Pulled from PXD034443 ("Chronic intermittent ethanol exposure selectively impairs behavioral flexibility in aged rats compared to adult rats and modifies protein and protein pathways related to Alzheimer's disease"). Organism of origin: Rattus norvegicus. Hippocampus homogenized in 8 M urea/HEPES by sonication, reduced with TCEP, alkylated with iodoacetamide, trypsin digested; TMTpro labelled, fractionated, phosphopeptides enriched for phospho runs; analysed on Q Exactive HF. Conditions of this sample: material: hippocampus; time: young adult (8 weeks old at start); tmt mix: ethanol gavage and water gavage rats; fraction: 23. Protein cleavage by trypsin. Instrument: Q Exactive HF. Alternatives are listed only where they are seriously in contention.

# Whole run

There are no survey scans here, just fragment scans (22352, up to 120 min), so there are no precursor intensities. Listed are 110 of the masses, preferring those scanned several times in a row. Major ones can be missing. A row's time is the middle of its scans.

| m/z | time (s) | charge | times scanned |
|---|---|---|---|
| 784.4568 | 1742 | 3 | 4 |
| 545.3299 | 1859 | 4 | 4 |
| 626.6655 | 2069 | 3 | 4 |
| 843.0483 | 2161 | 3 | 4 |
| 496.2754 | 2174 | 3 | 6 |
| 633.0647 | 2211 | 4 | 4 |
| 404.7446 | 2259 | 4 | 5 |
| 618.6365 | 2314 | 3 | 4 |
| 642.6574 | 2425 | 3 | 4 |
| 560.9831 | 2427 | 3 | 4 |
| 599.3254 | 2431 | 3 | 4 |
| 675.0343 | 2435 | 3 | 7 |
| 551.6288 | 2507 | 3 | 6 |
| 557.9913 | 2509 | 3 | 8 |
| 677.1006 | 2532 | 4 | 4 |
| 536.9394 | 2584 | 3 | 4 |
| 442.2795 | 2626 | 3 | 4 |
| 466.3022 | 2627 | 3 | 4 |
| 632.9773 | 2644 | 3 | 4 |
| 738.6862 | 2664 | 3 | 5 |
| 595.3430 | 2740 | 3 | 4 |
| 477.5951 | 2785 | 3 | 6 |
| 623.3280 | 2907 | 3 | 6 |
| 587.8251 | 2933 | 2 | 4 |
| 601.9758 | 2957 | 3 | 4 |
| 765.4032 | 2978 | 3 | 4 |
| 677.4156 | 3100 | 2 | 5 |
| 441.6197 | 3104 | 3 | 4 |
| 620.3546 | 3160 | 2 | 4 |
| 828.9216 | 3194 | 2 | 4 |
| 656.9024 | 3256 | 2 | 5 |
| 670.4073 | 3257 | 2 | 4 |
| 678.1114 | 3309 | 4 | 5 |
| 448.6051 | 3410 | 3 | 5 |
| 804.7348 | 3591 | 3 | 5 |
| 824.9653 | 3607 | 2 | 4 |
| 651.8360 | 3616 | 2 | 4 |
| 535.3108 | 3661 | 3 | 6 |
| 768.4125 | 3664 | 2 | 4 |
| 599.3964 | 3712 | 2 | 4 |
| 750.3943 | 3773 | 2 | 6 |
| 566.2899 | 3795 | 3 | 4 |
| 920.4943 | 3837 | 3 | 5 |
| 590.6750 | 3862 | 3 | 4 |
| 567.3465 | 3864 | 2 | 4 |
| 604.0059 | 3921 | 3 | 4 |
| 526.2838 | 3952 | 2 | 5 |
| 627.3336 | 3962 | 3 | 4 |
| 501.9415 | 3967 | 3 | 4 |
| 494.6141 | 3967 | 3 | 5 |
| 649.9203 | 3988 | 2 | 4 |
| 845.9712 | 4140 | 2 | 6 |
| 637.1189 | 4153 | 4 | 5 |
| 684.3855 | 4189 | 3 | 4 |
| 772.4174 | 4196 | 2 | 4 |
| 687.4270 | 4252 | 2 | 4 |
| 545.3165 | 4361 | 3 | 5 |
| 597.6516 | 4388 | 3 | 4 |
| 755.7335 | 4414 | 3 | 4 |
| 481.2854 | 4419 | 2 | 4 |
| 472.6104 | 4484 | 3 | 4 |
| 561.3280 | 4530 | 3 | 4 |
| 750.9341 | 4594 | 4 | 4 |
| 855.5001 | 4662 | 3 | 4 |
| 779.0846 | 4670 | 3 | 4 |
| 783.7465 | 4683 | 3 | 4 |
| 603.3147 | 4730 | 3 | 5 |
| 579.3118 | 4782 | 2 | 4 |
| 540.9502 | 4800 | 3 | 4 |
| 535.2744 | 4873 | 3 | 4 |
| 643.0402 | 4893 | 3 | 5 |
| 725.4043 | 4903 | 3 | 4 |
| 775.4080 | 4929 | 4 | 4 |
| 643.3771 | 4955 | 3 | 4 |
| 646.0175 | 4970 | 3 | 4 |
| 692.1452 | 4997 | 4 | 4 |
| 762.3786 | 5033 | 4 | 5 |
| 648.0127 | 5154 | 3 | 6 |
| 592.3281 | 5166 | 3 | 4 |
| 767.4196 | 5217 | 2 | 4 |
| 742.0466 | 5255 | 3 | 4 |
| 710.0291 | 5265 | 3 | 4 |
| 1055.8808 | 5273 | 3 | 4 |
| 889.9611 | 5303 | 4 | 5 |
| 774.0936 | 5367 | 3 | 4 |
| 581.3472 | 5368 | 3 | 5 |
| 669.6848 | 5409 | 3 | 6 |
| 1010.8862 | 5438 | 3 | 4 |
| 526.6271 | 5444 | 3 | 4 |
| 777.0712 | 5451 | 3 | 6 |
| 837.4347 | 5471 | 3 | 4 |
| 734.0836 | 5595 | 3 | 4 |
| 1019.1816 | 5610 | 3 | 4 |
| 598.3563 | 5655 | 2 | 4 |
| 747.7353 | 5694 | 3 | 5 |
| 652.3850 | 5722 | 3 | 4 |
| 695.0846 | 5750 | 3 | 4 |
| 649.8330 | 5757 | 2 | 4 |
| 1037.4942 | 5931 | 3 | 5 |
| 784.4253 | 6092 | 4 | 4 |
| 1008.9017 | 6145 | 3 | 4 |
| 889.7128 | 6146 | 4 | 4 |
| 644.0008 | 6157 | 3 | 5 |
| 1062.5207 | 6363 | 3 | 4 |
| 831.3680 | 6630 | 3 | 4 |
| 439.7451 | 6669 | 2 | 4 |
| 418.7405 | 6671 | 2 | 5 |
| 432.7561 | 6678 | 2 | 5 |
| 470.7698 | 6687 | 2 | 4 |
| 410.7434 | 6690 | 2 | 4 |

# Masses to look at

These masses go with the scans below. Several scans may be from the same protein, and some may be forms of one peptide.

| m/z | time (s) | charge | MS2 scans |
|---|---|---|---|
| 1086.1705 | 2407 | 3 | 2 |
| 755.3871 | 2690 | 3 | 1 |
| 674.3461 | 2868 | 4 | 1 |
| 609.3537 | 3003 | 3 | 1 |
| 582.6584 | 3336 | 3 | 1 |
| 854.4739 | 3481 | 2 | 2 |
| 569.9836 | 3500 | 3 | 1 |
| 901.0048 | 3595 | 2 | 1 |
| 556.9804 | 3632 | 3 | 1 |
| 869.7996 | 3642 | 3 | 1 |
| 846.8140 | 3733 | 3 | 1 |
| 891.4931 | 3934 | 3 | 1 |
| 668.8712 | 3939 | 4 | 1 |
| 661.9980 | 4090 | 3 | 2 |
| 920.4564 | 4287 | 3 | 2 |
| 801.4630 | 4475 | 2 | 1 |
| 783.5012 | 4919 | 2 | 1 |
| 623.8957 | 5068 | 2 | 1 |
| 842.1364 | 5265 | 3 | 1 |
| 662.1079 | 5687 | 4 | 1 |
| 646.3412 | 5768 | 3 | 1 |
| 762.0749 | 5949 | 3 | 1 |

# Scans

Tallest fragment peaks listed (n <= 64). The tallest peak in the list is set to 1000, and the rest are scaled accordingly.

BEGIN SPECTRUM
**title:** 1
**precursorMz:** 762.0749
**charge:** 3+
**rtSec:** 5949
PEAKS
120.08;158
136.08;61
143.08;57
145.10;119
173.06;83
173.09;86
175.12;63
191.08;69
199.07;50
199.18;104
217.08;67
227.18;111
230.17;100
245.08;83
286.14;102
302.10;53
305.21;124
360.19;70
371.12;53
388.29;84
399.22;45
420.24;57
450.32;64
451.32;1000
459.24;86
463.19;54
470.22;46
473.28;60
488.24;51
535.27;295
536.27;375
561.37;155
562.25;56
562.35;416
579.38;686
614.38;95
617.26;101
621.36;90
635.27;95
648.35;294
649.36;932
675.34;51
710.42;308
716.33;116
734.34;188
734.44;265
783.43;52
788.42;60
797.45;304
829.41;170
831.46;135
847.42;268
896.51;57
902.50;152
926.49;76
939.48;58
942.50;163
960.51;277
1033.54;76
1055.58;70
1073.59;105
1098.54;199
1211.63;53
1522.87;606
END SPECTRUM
Proposed sequence: TASDLM(ox)VLLLLGDESMQK(tmtpro) (prob. 99%)
From: Rap1 GTPase-GDP dissociation stimulator 1 (Rap1gds1, A0A0G2K1D2)
Matched peaks: a2 (145.10) | internal GD (173.06) | b2 (173.09) | internal ES-H2O (199.07) | internal LL-CO (199.18) | internal ES (217.08) | internal LL (227.18) | internal DE (245.08) | internal LGD (286.14) | internal GDE (302.10) | intact tag (305.21) | internal LM(ox)V (360.19) | internal LLGD (399.22) | y1 (451.32) | internal SDLM(ox) (463.19) | b5-H2O (470.22) | internal LM(ox)VL (473.28) | b5 (488.24) | y2-H2O (561.37) | y2-NH3 (562.35) | y2 (579.38) | b6-H2O (617.26) | b6 (635.27) | y3 (710.42) | b7-H2O (716.33) | b7 (734.34) | b8-CH4SO (783.43) | y4 (797.45) | b8-H2O (829.41) | b8 (847.42) | b9-CH4SO (896.51) | y5 (926.49) | b9-H2O (942.50) | b9 (960.51) | b10-H2O (1055.58) | b10 (1073.59) | y7 (1098.54) | y8 (1211.63)

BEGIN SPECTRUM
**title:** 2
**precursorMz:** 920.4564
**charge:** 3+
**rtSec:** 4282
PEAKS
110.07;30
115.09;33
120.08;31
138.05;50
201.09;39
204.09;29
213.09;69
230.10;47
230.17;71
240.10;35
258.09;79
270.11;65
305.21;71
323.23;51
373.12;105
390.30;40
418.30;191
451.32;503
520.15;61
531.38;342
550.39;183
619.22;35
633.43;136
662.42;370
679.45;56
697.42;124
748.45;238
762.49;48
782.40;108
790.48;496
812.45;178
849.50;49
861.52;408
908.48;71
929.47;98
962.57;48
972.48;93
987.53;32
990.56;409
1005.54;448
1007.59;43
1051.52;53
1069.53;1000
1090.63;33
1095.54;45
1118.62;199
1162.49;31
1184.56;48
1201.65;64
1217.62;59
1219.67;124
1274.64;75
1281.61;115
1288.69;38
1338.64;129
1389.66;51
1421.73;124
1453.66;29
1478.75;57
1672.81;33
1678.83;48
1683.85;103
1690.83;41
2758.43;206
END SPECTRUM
Proposed sequence: (tmtpro)-LLMQAEQTSDGPDPC(cam)DM(ox)VK(tmtpro) (prob. 99%)
From: Voltage-dependent calcium channel subunit alpha-2/delta-1 (Cacna2d1, P54290)
Matched peaks: internal AE (201.09) | internal PD (213.09) | internal PC(cam)-CO (230.10) | internal PC(cam) (258.09) | internal DGP (270.11) | intact tag (305.21) | internal DPC(cam) (373.12) | a1 (390.30) | b1 (418.30) | y1 (451.32) | internal PC(cam)DM(ox) (520.15) | b2 (531.38) | y2 (550.39) | internal PC(cam)DM(ox)V (619.22) | y3-CH4SO (633.43) | b3 (662.42) | y3 (697.42) | y4-CH4SO (748.45) | a4 (762.49) | b4 (790.48) | y4 (812.45) | b5 (861.52) | y5-CH4SO (908.48) | a6 (962.57) | y5 (972.48) | b6 (990.56) | y6-CH4SO (1005.54) | y6-H2O (1051.52) | y6 (1069.53) | a7 (1090.63) | b7 (1118.62) | y7 (1184.56) | b8-H2O (1201.65) | y8-CH4SO (1217.62) | b8 (1219.67) | y9-CH4SO (1274.64) | y8 (1281.61) | b9-H2O (1288.69) | y9 (1338.64) | y10-CH4SO (1389.66) | b10 (1421.73) | y10 (1453.66) | b11 (1478.75) | b13-H2O (1672.81) | b13 (1690.83)

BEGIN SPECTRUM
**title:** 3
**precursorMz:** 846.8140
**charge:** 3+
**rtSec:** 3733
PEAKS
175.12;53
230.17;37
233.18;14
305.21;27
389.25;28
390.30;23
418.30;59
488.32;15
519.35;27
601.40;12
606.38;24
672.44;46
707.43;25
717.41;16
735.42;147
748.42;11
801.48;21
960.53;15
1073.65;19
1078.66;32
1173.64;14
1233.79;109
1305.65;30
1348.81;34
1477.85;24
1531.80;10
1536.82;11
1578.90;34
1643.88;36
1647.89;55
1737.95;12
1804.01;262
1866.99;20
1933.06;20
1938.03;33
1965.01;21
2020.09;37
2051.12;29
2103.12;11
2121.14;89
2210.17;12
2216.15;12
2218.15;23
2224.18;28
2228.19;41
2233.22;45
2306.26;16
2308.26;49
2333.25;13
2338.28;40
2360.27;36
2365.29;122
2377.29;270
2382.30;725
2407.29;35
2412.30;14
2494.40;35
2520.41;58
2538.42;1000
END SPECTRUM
Proposed sequence: (tmtpro)-LTSEPQTEDK(tmtpro)EALVTIR (prob. 99%)
From: Ataxin-10 (Atxn10, Q9ER24)
Matched peaks: y1 (175.12) | intact tag (305.21) | y3 (389.25) | a1 (390.30) | b1 (418.30) | y4 (488.32) | b2 (519.35) | y5 (601.40) | b3 (606.38) | y6 (672.44) | a4 (707.43) | b4-H2O (717.41) | b4 (735.42) | internal DK(tmtpro)EA (748.42) | y7 (801.48) | b6 (960.53) | y8 (1233.79) | b9 (1305.65) | y9 (1348.81) | y10 (1477.85) | y11 (1578.90) | b10 (1737.95) | y13 (1804.01) | b11 (1866.99) | y14 (1933.06) | b12 (1938.03) | y15 (2020.09) | b13 (2051.12) | y16-H2O (2103.12) | y16 (2121.14) | b15-H2O (2233.22) | prec (2538.42)

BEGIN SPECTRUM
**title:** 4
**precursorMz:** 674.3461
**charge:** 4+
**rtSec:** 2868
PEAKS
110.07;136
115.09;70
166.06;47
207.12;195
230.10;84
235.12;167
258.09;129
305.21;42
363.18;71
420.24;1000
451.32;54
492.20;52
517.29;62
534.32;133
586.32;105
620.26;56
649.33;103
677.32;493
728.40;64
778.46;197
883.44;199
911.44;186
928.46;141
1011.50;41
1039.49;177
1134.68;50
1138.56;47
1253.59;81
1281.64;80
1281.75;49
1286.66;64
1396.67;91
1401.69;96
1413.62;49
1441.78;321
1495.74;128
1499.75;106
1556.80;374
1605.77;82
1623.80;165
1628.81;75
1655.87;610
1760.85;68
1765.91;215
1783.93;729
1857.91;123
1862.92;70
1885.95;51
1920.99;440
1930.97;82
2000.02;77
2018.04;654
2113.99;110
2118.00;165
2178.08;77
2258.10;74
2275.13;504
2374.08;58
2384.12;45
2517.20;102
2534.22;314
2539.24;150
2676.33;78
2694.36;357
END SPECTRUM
Proposed sequence: (tmtpro)-DPC(cam)PHQVDC(cam)FLSRPTEK(tmtpro) (prob. 99%)
From: Gap junction alpha-1 protein (Gja1, P08050)
Matched peaks: imm H (110.07) | internal PH-CO (207.12) | internal PC(cam)-CO (230.10) | internal PH (235.12) | internal PC(cam) (258.09) | intact tag (305.21) | internal PHQ (363.18) | b1 (420.24) | y1 (451.32) | internal PC(cam)PH (492.20) | b2 (517.29) | internal PC(cam)PHQ (620.26) | a3 (649.33) | b3 (677.32) | y4 (778.46) | a5 (883.44) | b5 (911.44) | a6 (1011.50) | b6 (1039.49) | y7 (1134.68) | b7 (1138.56) | b8 (1253.59) | y8 (1281.75) | b9 (1413.62) | y9 (1441.78) | y10 (1556.80) | y11 (1655.87) | y12-H2O (1765.91) | y12 (1783.93) | y13 (1920.99) | y14-H2O (2000.02) | y14 (2018.04) | y15 (2178.08) | y16-NH3 (2258.10) | y16 (2275.13) | prec (2694.36)

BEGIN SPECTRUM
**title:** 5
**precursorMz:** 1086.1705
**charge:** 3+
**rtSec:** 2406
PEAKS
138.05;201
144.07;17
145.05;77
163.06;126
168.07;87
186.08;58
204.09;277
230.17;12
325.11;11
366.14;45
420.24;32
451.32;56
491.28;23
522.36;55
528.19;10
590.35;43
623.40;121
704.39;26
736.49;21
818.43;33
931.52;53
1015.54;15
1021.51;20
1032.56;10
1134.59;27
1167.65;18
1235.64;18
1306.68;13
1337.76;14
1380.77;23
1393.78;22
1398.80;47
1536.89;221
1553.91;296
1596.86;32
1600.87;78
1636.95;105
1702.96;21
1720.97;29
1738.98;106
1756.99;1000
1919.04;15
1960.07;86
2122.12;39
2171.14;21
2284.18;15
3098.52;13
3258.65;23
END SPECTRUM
Proposed sequence: (tmtpro)-DAVNN(HexNAc2Hex8)ITAK(tmtpro) (prob. 90%)
From: Voltage-dependent calcium channel subunit alpha-2/delta-1 (Cacna2d1, P54290)
Matched peaks: ox HexNAc fragment (138.05) | ox HexNAc fragment (144.07) | ox HexNAc-2H2O (168.07) | ox HexNAc-H2O (186.08) | ox HexNAc (204.09) | ox HexHexNAc (366.14) | b1 (420.24) | y1 (451.32) | b2 (491.28) | y2 (522.36) | ox Hex2HexNAc (528.19) | b3 (590.35) | y3 (623.40) | b4 (704.39) | y4 (736.49) | b5 (818.43) | b6 (931.52) | b7-NH3 (1015.54) | b7 (1032.56) | Y0 (1553.91) | Y1 (1756.99) | Y2 (1960.07) | Y3 (2122.12) | Y4 (2284.18)

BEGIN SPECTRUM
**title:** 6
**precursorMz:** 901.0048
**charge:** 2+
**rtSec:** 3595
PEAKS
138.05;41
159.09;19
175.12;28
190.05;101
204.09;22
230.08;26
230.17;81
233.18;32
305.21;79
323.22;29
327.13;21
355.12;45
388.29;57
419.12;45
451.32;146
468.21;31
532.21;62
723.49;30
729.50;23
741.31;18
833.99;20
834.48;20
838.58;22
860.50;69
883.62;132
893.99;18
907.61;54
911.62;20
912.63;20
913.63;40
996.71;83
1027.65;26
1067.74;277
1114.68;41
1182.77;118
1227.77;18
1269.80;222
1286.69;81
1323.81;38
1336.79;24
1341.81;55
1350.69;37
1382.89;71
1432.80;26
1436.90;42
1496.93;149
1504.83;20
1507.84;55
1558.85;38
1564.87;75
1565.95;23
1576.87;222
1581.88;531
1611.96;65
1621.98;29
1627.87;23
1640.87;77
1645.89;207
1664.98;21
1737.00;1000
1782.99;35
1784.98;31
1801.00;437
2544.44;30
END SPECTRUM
Proposed sequence: (ac)-M(ox)DNLSDALK(tmtpro)K(tmtpro) (prob. 99%)
From: Rap1 GTPase-GDP dissociation stimulator 1 (Rap1gds1, A0A0G2K1D2)
Matched peaks: b1 (190.05) | intact tag (305.21) | b3-CH4SO (355.12) | b3 (419.12) | y1 (451.32) | b4-CH4SO (468.21) | b4 (532.21) | b7-CH4SO (741.31) | y2 (883.62) | y3 (996.71) | y4 (1067.74) | y5 (1182.77) | y6 (1269.80) | b9-CH4SO (1286.69) | b9 (1350.69) | y7 (1382.89) | y8 (1496.93) | y9 (1611.96) | prec (1801.00)

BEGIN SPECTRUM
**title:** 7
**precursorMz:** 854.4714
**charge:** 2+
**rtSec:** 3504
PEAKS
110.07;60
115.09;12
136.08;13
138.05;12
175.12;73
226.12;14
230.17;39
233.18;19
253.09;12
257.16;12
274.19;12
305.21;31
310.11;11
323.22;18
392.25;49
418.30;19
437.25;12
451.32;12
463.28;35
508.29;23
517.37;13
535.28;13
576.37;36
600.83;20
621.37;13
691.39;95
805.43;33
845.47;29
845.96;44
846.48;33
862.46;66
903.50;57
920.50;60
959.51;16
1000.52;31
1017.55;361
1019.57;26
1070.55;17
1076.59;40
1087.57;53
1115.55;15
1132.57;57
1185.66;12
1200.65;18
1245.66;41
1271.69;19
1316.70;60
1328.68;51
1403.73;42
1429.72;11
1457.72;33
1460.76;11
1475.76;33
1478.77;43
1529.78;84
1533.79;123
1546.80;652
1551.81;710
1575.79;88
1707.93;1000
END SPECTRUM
Proposed sequence: (tmtpro)-SALDNGPQIAYVR (prob. 99%)
From: E3 ubiquitin-protein ligase (Itch, A0A0G2K9T1)
Matched peaks: imm Y (136.08) | y1 (175.12) | y2-NH3 (257.16) | y2 (274.19) | intact tag (305.21) | b1 (392.25) | y3 (437.25) | b2 (463.28) | y4 (508.29) | b3 (576.37) | y5 (621.37) | b4 (691.39) | b5 (805.43) | prec-H2O++ (845.47) | prec-NH3++ (845.96) | y7 (846.48) | b6 (862.46) | y8 (903.50) | b7 (959.51) | y9-NH3 (1000.52) | y9 (1017.55) | b8-NH3 (1070.55) | b8 (1087.57) | y10-NH3 (1115.55) | y10 (1132.57) | b9 (1200.65) | y11 (1245.66) | b10 (1271.69) | y12 (1316.70) | prec (1707.93)

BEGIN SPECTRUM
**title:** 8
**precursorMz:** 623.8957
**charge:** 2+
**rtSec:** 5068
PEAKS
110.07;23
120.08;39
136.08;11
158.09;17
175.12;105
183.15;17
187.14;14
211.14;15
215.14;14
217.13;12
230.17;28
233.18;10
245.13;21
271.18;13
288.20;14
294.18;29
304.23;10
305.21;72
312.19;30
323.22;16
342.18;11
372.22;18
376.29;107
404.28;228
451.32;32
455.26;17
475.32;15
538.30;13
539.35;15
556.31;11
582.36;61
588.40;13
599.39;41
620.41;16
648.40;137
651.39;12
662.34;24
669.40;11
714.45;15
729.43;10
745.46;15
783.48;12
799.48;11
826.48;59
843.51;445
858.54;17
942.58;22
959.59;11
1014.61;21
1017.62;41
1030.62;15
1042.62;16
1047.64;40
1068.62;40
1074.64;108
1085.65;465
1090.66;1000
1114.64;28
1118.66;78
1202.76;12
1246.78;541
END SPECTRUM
Proposed sequence: (tmtpro)-VPFPLTLR (prob. 99%)
From: ER membrane protein complex subunit 3 (Emc3, Q5U2V8)
Matched peaks: imm F (120.08) | y1-NH3 (158.09) | y1 (175.12) | y2-NH3 (271.18) | y2 (288.20) | internal PLT-H2O (294.18) | intact tag (305.21) | internal PLT (312.19) | internal PFP (342.18) | y3-NH3 (372.22) | a1 (376.29) | b1 (404.28) | internal PFPL (455.26) | internal PFPLT (556.31) | y5-NH3 (582.36) | y5 (599.39) | a3 (620.41) | b3 (648.40) | internal PFPLTL (669.40) | y6-NH3 (729.43) | b4 (745.46) | y7-NH3 (826.48) | y7 (843.51) | b5 (858.54) | b6 (959.59) | prec (1246.78)

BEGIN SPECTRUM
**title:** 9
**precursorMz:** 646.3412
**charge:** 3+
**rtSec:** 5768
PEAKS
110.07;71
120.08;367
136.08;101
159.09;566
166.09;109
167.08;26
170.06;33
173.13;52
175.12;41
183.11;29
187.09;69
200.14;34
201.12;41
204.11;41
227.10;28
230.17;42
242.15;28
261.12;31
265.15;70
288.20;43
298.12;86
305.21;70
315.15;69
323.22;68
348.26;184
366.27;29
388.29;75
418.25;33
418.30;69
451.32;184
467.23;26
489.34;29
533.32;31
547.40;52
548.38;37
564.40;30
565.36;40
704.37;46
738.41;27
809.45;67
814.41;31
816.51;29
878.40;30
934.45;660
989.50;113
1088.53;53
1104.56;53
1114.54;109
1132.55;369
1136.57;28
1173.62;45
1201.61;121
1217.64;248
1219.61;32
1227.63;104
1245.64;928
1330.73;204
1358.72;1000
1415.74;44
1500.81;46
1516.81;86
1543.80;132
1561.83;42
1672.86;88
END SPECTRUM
Proposed sequence: (tmtpro)-NRDEDPTLLWQVF (prob. 98%)
From: Voltage-dependent calcium channel subunit alpha-2/delta-1 (Cacna2d1, P54290)
Matched peaks: imm F (120.08) | imm W (159.09) | y1 (166.09) | y2 (265.15) | intact tag (305.21) | internal WQ (315.15) | b5 (934.45) | a7 (1104.56) | b7-H2O (1114.54) | b7 (1132.55) | a8 (1217.64) | b8-H2O (1227.63) | b8 (1245.64) | a9 (1330.73) | b9 (1358.72) | b11 (1672.86)

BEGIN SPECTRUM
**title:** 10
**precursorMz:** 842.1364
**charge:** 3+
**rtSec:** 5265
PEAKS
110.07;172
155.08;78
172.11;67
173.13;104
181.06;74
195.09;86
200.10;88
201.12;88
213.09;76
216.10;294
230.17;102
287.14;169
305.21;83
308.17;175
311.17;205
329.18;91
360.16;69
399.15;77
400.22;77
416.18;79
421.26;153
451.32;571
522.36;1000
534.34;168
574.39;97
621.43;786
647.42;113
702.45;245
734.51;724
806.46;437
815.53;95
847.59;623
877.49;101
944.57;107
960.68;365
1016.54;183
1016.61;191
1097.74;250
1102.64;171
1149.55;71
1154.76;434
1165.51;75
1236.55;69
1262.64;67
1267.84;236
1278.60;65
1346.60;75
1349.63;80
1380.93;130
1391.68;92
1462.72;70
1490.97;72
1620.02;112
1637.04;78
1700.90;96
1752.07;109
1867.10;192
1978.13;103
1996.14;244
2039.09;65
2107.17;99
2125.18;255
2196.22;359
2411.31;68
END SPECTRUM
Proposed sequence: ISQAEEDDQQLLGHLLLVAK(tmtpro) (prob. 99%)
From: Histidine triad nucleotide binding protein 2 (Hint2, D4AB01)
Matched peaks: imm H (110.07) | internal QA-CO (172.11) | a2 (173.13) | internal GH (195.09) | internal QA (200.10) | b2 (201.12) | internal SQ (216.10) | internal SQA (287.14) | intact tag (305.21) | internal LGH (308.17) | b3-H2O (311.17) | b3 (329.18) | b4 (400.22) | internal SQAE (416.18) | internal LLGH (421.26) | y1 (451.32) | y2 (522.36) | y3 (621.43) | y4 (734.51) | y5 (847.59) | y6 (960.68) | y7 (1097.74) | y8 (1154.76) | y9 (1267.84) | y10 (1380.93) | y12-NH3 (1620.02) | y12 (1637.04) | y13 (1752.07) | y14 (1867.10) | y15-H2O (1978.13) | y15 (1996.14) | y16-H2O (2107.17) | y16 (2125.18) | y17 (2196.22) | y19 (2411.31)

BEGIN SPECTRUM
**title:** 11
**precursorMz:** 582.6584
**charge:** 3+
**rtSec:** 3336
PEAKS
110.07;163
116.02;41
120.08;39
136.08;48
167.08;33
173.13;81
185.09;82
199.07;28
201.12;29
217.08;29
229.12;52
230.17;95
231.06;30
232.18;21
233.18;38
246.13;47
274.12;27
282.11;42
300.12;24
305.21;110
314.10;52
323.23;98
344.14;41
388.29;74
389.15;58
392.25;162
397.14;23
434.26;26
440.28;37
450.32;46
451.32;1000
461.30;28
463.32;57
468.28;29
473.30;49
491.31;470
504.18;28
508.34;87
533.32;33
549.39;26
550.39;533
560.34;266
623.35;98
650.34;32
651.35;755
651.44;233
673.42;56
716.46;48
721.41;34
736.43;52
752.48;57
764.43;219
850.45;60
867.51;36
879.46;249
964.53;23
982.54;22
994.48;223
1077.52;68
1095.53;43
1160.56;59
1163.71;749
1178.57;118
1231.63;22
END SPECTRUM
Proposed sequence: (tmtpro)-SVC(cam)LDDTTVK(tmtpro) (prob. 99%)
From: small monomeric GTPase (Rab5b, F7F3T1)
Matched peaks: internal TV-CO (173.13) | internal DT-H2O (199.07) | internal TV (201.12) | internal DT (217.08) | internal LD (229.12) | internal DD (231.06) | internal C(cam)L-CO (246.13) | internal C(cam)L (274.12) | intact tag (305.21) | internal LDD (344.14) | internal C(cam)LD (389.15) | b1 (392.25) | y5++ (434.26) | y1 (451.32) | a2 (463.32) | b2-H2O (473.30) | b2 (491.31) | internal C(cam)LDD (504.18) | y2 (550.39) | a3 (623.35) | b3 (651.35) | y3 (651.44) | a4 (736.43) | y4 (752.48) | b4 (764.43) | y5 (867.51) | b5 (879.46) | y6-H2O (964.53) | y6 (982.54) | b6 (994.48) | b7-H2O (1077.52) | b7 (1095.53) | b8-H2O (1178.57)

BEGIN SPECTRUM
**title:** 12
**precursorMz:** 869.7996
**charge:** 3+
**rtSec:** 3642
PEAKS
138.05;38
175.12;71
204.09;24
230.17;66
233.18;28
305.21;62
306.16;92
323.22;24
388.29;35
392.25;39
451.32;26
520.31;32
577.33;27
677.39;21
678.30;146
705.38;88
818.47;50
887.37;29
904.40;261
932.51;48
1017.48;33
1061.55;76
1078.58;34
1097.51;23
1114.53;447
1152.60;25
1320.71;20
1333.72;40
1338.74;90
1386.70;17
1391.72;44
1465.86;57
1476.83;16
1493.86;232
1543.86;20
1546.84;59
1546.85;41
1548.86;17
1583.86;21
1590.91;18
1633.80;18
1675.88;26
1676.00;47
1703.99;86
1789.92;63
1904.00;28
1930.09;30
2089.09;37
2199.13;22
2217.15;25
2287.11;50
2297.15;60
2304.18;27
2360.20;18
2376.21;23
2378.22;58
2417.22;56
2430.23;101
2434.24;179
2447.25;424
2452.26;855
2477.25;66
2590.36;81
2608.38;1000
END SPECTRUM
Proposed sequence: (tmtpro)-SQGQLNEK(tmtpro)PLPEGWEMR (prob. 99%)
From: E3 ubiquitin-protein ligase (Itch, A0A0G2K9T1)
Matched peaks: y1 (175.12) | intact tag (305.21) | y2 (306.16) | b1 (392.25) | b2 (520.31) | b3 (577.33) | a4 (677.39) | y5 (678.30) | b4 (705.38) | b5 (818.47) | y7-NH3 (887.37) | y7 (904.40) | b6 (932.51) | y8 (1017.48) | b7 (1061.55) | b14-NH3++ (1078.58) | y9-NH3 (1097.51) | y9 (1114.53) | a8 (1465.86) | b8-NH3 (1476.83) | b8 (1493.86) | y10 (1546.84) | b9 (1590.91) | y11 (1675.88) | a10 (1676.00) | b10 (1703.99) | y12 (1789.92) | b12 (1930.09) | y16-NH3 (2199.13)

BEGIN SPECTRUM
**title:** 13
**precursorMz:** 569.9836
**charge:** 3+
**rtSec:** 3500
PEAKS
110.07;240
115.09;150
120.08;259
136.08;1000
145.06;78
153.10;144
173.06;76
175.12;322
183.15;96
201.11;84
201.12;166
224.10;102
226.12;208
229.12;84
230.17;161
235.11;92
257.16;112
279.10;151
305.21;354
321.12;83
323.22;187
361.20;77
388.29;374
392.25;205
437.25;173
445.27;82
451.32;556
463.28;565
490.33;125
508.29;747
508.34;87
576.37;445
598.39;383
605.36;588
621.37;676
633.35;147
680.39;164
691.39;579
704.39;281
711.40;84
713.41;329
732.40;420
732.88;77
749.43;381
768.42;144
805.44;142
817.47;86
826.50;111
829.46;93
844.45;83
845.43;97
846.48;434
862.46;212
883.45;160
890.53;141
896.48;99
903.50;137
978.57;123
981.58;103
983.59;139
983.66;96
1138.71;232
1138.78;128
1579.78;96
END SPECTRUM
Same neutral mass as scan 7, in a different charge state and at about the same time. Shared peaks include scan 7's b5, b6, y1, y3, y4, y5, y7 and y8.
Proposed sequence: (tmtpro)-SALDNGPQIAYVR (prob. 99%)
From: E3 ubiquitin-protein ligase (Itch, A0A0G2K9T1)
Matched peaks: imm Y (136.08) | y1 (175.12) | internal LD-CO (201.12) | internal PQ (226.12) | internal LD (229.12) | internal AY (235.11) | y2-NH3 (257.16) | intact tag (305.21) | b1 (392.25) | y3 (437.25) | b2-H2O (445.27) | b2 (463.28) | y4 (508.29) | b3 (576.37) | y5 (621.37) | b4 (691.39) | y6-NH3 (732.40) | y6 (749.43) | b5 (805.44) | y7-NH3 (829.46) | b6-H2O (844.45) | b6-NH3 (845.43) | y7 (846.48) | b6 (862.46) | y8 (903.50)

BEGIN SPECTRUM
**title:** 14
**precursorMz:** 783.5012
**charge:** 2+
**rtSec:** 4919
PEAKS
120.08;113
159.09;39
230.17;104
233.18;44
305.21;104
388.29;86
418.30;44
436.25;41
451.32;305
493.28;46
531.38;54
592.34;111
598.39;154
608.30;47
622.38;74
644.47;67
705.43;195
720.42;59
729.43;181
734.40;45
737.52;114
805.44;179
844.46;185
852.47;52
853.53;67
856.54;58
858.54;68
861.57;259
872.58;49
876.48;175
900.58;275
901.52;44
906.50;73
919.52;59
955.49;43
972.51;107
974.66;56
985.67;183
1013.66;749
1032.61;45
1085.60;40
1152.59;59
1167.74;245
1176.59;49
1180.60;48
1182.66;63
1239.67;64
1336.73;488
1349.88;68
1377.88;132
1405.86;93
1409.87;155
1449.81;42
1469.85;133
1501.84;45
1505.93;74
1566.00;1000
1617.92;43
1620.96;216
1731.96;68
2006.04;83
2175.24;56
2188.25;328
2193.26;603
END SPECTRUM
Proposed sequence: (tmtpro)-MGVIPTLVK(tmtpro) (prob. 70%)
From: Rap1 GTPase-GDP dissociation stimulator 1 (Rap1gds1, A0A0G2K1D2), if the peptide is right
Matched peaks: intact tag (305.21) | b1 (436.25) | y1 (451.32) | b2 (493.28) | b3 (592.34) | b4 (705.43) | y5 (861.57) | y6 (974.66) | prec (1566.00)

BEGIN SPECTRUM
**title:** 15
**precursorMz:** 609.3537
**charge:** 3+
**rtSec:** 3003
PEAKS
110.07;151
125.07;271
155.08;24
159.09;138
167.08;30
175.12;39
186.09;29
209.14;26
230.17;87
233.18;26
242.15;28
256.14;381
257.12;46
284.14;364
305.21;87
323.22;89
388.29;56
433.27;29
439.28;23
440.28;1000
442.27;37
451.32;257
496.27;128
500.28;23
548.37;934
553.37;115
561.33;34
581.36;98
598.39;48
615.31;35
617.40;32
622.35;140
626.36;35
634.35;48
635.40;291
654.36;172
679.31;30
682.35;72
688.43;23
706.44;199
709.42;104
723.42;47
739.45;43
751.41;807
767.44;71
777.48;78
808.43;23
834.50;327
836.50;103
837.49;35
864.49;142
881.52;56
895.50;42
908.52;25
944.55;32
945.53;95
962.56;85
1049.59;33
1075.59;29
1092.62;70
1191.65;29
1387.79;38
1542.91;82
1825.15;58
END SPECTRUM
Proposed sequence: (tmtpro)-PWYIQGAASPK(tmtpro) (prob. 99%)
From: Voltage-dependent calcium channel subunit alpha-2/delta-1 (Cacna2d1, P54290)
Matched peaks: imm W (159.09) | internal QG (186.09) | internal IQ (242.15) | internal QGA (257.12) | intact tag (305.21) | y1 (451.32) | y2 (548.37) | y3-H2O (617.40) | y3 (635.40) | y4-H2O (688.43) | y4 (706.44) | a3 (723.42) | b3 (751.41) | y5 (777.48) | y6 (834.50) | a4 (836.50) | b4 (864.49) | y7-H2O (944.55) | y7-NH3 (945.53) | y7 (962.56) | b8 (1191.65)

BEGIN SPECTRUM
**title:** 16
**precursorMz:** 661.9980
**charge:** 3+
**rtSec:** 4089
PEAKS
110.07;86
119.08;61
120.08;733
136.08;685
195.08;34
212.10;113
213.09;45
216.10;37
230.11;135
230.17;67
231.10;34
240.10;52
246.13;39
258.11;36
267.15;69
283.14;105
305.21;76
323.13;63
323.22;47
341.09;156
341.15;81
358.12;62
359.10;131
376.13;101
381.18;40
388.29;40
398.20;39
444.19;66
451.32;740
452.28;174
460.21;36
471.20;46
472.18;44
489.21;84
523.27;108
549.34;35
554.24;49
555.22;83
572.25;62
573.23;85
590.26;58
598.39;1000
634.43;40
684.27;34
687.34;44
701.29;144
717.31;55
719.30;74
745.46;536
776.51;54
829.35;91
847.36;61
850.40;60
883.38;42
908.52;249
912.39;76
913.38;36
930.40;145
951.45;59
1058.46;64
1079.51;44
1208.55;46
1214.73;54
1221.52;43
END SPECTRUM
Proposed sequence: QSC(cam)ITEQTQYFFK(tmtpro) (prob. 99%)
From: Voltage-dependent calcium channel subunit alpha-2/delta-1 (Cacna2d1, P54290)
Matched peaks: imm F (120.08) | imm Y (136.08) | internal QT-H2O (212.10) | internal TE-H2O (213.09) | b2 (216.10) | internal QT (230.11) | internal TE (231.10) | internal EQ-H2O (240.10) | internal EQ (258.11) | intact tag (305.21) | b3-H2O (358.12) | b3-NH3 (359.10) | b3 (376.13) | y1 (451.32) | internal TEQT (460.21) | b4-H2O (471.20) | b4-NH3 (472.18) | b4 (489.21) | b5-H2O (572.25) | b5-NH3 (573.23) | b5 (590.26) | y2 (598.39) | b6-H2O (701.29) | b6 (719.30) | y3 (745.46) | b7-H2O (829.35) | b7 (847.36) | y4 (908.52) | b8-H2O (930.40) | b9-H2O (1058.46) | b10-H2O (1221.52)

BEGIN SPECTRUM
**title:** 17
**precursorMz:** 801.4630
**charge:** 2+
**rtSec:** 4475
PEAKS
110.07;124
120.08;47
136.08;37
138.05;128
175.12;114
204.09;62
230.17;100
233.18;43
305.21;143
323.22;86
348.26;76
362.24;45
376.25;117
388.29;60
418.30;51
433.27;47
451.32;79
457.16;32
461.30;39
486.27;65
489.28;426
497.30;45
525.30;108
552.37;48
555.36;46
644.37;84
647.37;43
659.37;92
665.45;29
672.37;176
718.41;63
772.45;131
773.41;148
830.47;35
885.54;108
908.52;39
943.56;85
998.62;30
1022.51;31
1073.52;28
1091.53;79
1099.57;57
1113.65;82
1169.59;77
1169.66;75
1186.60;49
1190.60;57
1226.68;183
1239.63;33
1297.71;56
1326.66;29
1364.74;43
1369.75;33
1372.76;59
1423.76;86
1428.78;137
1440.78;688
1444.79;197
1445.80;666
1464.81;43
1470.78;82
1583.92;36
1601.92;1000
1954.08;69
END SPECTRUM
Proposed sequence: (tmtpro)-AGPELLLDSNIR (prob. 99%)
From: ER membrane protein complex subunit 3 (Emc3, Q5U2V8)
Matched peaks: y1 (175.12) | intact tag (305.21) | a1 (348.26) | b1 (376.25) | b2 (433.27) | y4 (489.28) | b4 (659.37) | b5 (772.45) | y7 (830.47) | b6 (885.54) | y8 (943.56) | b7 (998.62) | b8 (1113.65) | y10 (1169.66) | y11 (1226.68) | prec (1601.92)

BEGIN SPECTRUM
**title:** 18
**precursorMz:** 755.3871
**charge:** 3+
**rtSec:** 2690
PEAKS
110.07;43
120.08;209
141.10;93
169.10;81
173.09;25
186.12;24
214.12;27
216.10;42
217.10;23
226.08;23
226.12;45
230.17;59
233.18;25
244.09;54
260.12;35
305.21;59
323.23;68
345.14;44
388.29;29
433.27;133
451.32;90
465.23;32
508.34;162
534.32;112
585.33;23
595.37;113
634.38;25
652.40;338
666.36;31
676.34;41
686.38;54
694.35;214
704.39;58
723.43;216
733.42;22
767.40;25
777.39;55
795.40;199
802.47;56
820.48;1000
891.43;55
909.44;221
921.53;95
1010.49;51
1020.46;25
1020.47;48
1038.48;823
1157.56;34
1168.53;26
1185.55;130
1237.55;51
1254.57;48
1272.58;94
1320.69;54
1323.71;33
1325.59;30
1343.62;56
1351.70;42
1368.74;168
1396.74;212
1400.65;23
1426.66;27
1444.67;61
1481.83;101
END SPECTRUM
Proposed sequence: (tmtpro)-QTC(cam)TNEFSATPAGSGK(tmtpro) (prob. 99%)
From: Serine/threonine-protein kinase WNK3 (Wnk3, A0A1W2Q671)
Matched peaks: imm F (120.08) | internal PA-CO (141.10) | internal PA (169.10) | internal AT (173.09) | internal TN (216.10) | internal NE-H2O (226.08) | internal PAG (226.12) | internal NE (244.09) | internal SAT (260.12) | intact tag (305.21) | internal TNE (345.14) | b1 (433.27) | y1 (451.32) | y2 (508.34) | b2 (534.32) | y3 (595.37) | y4-H2O (634.38) | y4 (652.40) | a3 (666.36) | b3-H2O (676.34) | b3 (694.35) | y5 (723.43) | a4 (767.40) | b4-H2O (777.39) | b4 (795.40) | y6-H2O (802.47) | y6 (820.48) | b5-H2O (891.43) | b5 (909.44) | y7 (921.53) | a6 (1010.49) | b6-H2O (1020.47) | b6 (1038.48) | a7 (1157.56) | b7-NH3 (1168.53) | b7 (1185.55) | b8-H2O (1254.57) | b8 (1272.58) | b9 (1343.62) | b10-H2O (1426.66) | b10 (1444.67)

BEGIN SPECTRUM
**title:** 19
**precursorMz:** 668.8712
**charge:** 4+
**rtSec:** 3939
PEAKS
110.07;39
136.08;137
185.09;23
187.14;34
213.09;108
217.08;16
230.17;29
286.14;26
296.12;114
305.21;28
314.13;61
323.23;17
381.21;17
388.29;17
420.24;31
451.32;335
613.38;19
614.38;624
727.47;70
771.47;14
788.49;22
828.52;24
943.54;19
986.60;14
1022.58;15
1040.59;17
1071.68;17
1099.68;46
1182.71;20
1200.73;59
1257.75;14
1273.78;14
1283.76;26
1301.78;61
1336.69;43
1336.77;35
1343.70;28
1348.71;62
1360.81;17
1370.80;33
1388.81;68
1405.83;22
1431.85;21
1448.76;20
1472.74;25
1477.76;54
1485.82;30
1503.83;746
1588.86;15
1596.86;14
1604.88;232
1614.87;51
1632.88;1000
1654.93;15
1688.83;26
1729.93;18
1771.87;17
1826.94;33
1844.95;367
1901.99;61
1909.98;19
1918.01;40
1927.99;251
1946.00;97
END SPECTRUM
Proposed sequence: (tmtpro)-DLVRPTITTSDEPDTLYK(tmtpro) (prob. 99%)
From: Small ribosomal subunit protein uS10m (rCG_43664, A6JIK8)
Matched peaks: imm Y (136.08) | internal PD-CO (185.09) | internal PD (213.09) | internal DT (217.08) | internal PDT-H2O (296.12) | intact tag (305.21) | internal PDT (314.13) | b1 (420.24) | y1 (451.32) | y2 (614.38) | y3 (727.47) | b4-NH3 (771.47) | b4 (788.49) | y4 (828.52) | y5 (943.54) | b6 (986.60) | y6-H2O (1022.58) | y6 (1040.59) | a7 (1071.68) | b7 (1099.68) | b8-H2O (1182.71) | b8 (1200.73) | a9 (1273.78) | b9-H2O (1283.76) | b9 (1301.78) | a10 (1360.81) | b10-H2O (1370.80) | b10 (1388.81) | y10 (1472.74) | b11-H2O (1485.82) | b11 (1503.83) | a12 (1604.88) | b12-H2O (1614.87) | b12 (1632.88) | b13 (1729.93) | b14-H2O (1826.94) | b14 (1844.95) | a15 (1918.01) | b15-H2O (1927.99) | b15 (1946.00)

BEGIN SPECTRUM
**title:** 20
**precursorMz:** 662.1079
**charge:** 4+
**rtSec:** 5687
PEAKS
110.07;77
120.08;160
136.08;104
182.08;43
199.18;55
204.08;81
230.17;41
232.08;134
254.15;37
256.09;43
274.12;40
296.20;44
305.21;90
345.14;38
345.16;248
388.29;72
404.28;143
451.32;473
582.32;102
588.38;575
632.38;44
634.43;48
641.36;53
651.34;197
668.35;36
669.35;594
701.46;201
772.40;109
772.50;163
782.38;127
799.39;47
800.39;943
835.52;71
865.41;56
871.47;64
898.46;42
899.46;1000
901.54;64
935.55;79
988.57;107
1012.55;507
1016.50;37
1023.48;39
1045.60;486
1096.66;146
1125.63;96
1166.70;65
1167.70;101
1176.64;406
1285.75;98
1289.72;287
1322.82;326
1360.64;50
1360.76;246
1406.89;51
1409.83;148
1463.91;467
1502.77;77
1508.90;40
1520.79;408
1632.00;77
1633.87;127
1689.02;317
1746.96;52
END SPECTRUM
Proposed sequence: (tmtpro)-YNSMVLIC(cam)ALMGSEALHK(tmtpro) (prob. 99%)
From: Rap1 GTPase-GDP dissociation stimulator 1 (Rap1gds1, A0A0G2K1D2)
Matched peaks: imm H (110.07) | imm Y (136.08) | internal C(cam)A-CO (204.08) | internal C(cam)A (232.08) | internal IC(cam) (274.12) | intact tag (305.21) | internal GSEA (345.14) | internal IC(cam)A (345.16) | y1 (451.32) | b2 (582.32) | y2 (588.38) | a3 (641.36) | b3-H2O (651.34) | b3 (669.35) | y3 (701.46) | a4 (772.40) | y4 (772.50) | b4-H2O (782.38) | b4 (800.39) | a5 (871.47) | b5 (899.46) | y5 (901.54) | y6 (988.57) | b6 (1012.55) | y7 (1045.60) | b7 (1125.63) | y8 (1176.64) | y9 (1289.72) | y10 (1360.76) | y11-H2O (1502.77) | y11 (1520.79) | y12 (1633.87) | y13 (1746.96)

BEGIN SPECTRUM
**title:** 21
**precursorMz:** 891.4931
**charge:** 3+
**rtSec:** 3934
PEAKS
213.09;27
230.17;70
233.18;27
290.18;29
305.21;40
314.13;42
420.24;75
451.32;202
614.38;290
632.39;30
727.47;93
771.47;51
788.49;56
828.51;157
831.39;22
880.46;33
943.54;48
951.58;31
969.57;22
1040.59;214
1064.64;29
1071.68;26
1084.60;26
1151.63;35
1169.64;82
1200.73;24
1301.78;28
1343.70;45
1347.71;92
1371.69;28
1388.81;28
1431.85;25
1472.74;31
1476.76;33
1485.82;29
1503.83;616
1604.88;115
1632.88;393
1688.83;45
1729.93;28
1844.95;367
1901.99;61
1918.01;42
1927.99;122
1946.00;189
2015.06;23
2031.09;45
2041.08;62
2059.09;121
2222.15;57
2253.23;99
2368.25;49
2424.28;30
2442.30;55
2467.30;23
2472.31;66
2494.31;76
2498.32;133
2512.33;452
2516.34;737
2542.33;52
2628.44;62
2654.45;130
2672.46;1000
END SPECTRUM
The same neutral mass as scan 19, in a different charge state and at about the same time. Shared peaks include scan 19's b15, y1, y2, y3, y4, y5, y6 and y10.
Proposed sequence: (tmtpro)-DLVRPTITTSDEPDTLYK(tmtpro) (prob. 99%)
From: Small ribosomal subunit protein uS10m (rCG_43664, A6JIK8)
Matched peaks: internal PD (213.09) | intact tag (305.21) | internal PDT (314.13) | b1 (420.24) | y1 (451.32) | y2 (614.38) | b3 (632.39) | y3 (727.47) | b4-NH3 (771.47) | b4 (788.49) | y4 (828.51) | y5 (943.54) | b6-NH3 (969.57) | y6 (1040.59) | y7-H2O (1151.63) | y7 (1169.64) | b8 (1200.73) | b9 (1301.78) | y9 (1371.69) | b10 (1388.81) | y10 (1472.74) | b11-H2O (1485.82) | b11 (1503.83) | a12 (1604.88) | b12 (1632.88) | b13 (1729.93) | b14 (1844.95) | a15 (1918.01) | b15-H2O (1927.99) | b15 (1946.00) | a16 (2031.09) | y15 (2041.08) | b16 (2059.09) | b17 (2222.15) | y17 (2253.23) | prec (2672.46)

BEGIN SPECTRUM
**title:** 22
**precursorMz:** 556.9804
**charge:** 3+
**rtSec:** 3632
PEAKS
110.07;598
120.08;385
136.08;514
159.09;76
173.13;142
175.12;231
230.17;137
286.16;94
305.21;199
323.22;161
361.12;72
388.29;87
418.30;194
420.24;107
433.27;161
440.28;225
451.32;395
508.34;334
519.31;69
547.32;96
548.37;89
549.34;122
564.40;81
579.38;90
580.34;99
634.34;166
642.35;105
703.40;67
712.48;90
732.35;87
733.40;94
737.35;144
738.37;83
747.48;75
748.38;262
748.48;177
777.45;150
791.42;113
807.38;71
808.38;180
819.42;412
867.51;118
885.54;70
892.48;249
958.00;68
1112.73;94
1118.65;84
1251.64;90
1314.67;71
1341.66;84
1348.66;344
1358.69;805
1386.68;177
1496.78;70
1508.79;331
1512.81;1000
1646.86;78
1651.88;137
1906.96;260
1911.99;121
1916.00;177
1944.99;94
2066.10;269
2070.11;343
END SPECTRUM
Proposed sequence: no confident match

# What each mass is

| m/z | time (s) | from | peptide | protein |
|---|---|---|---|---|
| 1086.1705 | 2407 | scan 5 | (tmtpro)-DAVNN(HexNAc2Hex8)ITAK(tmtpro) | Cacna2d1 |
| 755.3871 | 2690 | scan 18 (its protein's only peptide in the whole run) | (tmtpro)-QTC(cam)TNEFSATPAGSGK(tmtpro) | Wnk3 (rests on one peptide) |
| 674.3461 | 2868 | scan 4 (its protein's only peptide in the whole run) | (tmtpro)-DPC(cam)PHQVDC(cam)FLSRPTEK(tmtpro) | Gja1 (rests on one peptide) |
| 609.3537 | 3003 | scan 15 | (tmtpro)-PWYIQGAASPK(tmtpro) | Cacna2d1 |
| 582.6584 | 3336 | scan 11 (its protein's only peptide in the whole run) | (tmtpro)-SVC(cam)LDDTTVK(tmtpro) | Rab5b (rests on one peptide) |
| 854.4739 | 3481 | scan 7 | (tmtpro)-SALDNGPQIAYVR | Itch |
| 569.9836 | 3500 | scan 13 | (tmtpro)-SALDNGPQIAYVR | Itch |
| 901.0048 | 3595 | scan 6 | (ac)-M(ox)DNLSDALK(tmtpro)K(tmtpro) | Rap1gds1 |
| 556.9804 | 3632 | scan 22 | no label | - |
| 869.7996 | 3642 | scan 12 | (tmtpro)-SQGQLNEK(tmtpro)PLPEGWEMR | Itch |
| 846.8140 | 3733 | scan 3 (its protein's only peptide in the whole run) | (tmtpro)-LTSEPQTEDK(tmtpro)EALVTIR | Atxn10 (rests on one peptide) |
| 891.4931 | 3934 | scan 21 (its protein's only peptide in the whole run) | (tmtpro)-DLVRPTITTSDEPDTLYK(tmtpro) | Small ribosomal subunit protein uS10m (A6JIK8) (rests on one peptide) |
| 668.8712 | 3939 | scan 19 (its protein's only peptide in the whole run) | (tmtpro)-DLVRPTITTSDEPDTLYK(tmtpro) | Small ribosomal subunit protein uS10m (A6JIK8) (rests on one peptide) |
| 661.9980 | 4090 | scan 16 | QSC(cam)ITEQTQYFFK(tmtpro) | Cacna2d1 |
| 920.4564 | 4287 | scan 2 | (tmtpro)-LLMQAEQTSDGPDPC(cam)DM(ox)VK(tmtpro) | Cacna2d1 |
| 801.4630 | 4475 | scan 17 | (tmtpro)-AGPELLLDSNIR | Emc3 |
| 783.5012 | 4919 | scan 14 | (tmtpro)-MGVIPTLVK(tmtpro) (uncertain) | Rap1gds1, if the peptide is right |
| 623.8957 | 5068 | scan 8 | (tmtpro)-VPFPLTLR | Emc3 |
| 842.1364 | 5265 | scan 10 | ISQAEEDDQQLLGHLLLVAK(tmtpro) | Hint2 |
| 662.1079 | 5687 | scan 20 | (tmtpro)-YNSMVLIC(cam)ALMGSEALHK(tmtpro) | Rap1gds1 |
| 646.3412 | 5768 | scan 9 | (tmtpro)-NRDEDPTLLWQVF | Cacna2d1 |
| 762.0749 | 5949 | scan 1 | TASDLM(ox)VLLLLGDESMQK(tmtpro) | Rap1gds1 |

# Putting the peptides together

- Scans 1, 6 and 20: 3 peptides of Rap1 GTPase-GDP dissociation stimulator 1 (Rap1gds1, A0A0G2K1D2). These scans cover residues 1-10, 291-308 and 553-570 of its 607 residues. Scan 14 may belong here too.
- Scans 2, 5, 9, 15 and 16: 5 peptides of Voltage-dependent calcium channel subunit alpha-2/delta-1 (Cacna2d1, P54290). These scans cover residues 196-208, 241-251, 319-327, 960-972 and 1018-1036 of its 1091 residues.
- Scans 7, 12 and 13: 2 peptides of E3 ubiquitin-protein ligase (Itch, A0A0G2K9T1). These scans cover residues 432-448 and 475-487 of its 864 residues.
- Scans 8 and 17: 2 peptides of ER membrane protein complex subunit 3 (Emc3, Q5U2V8). These scans cover residues 2-13 and 140-147 of its 261 residues.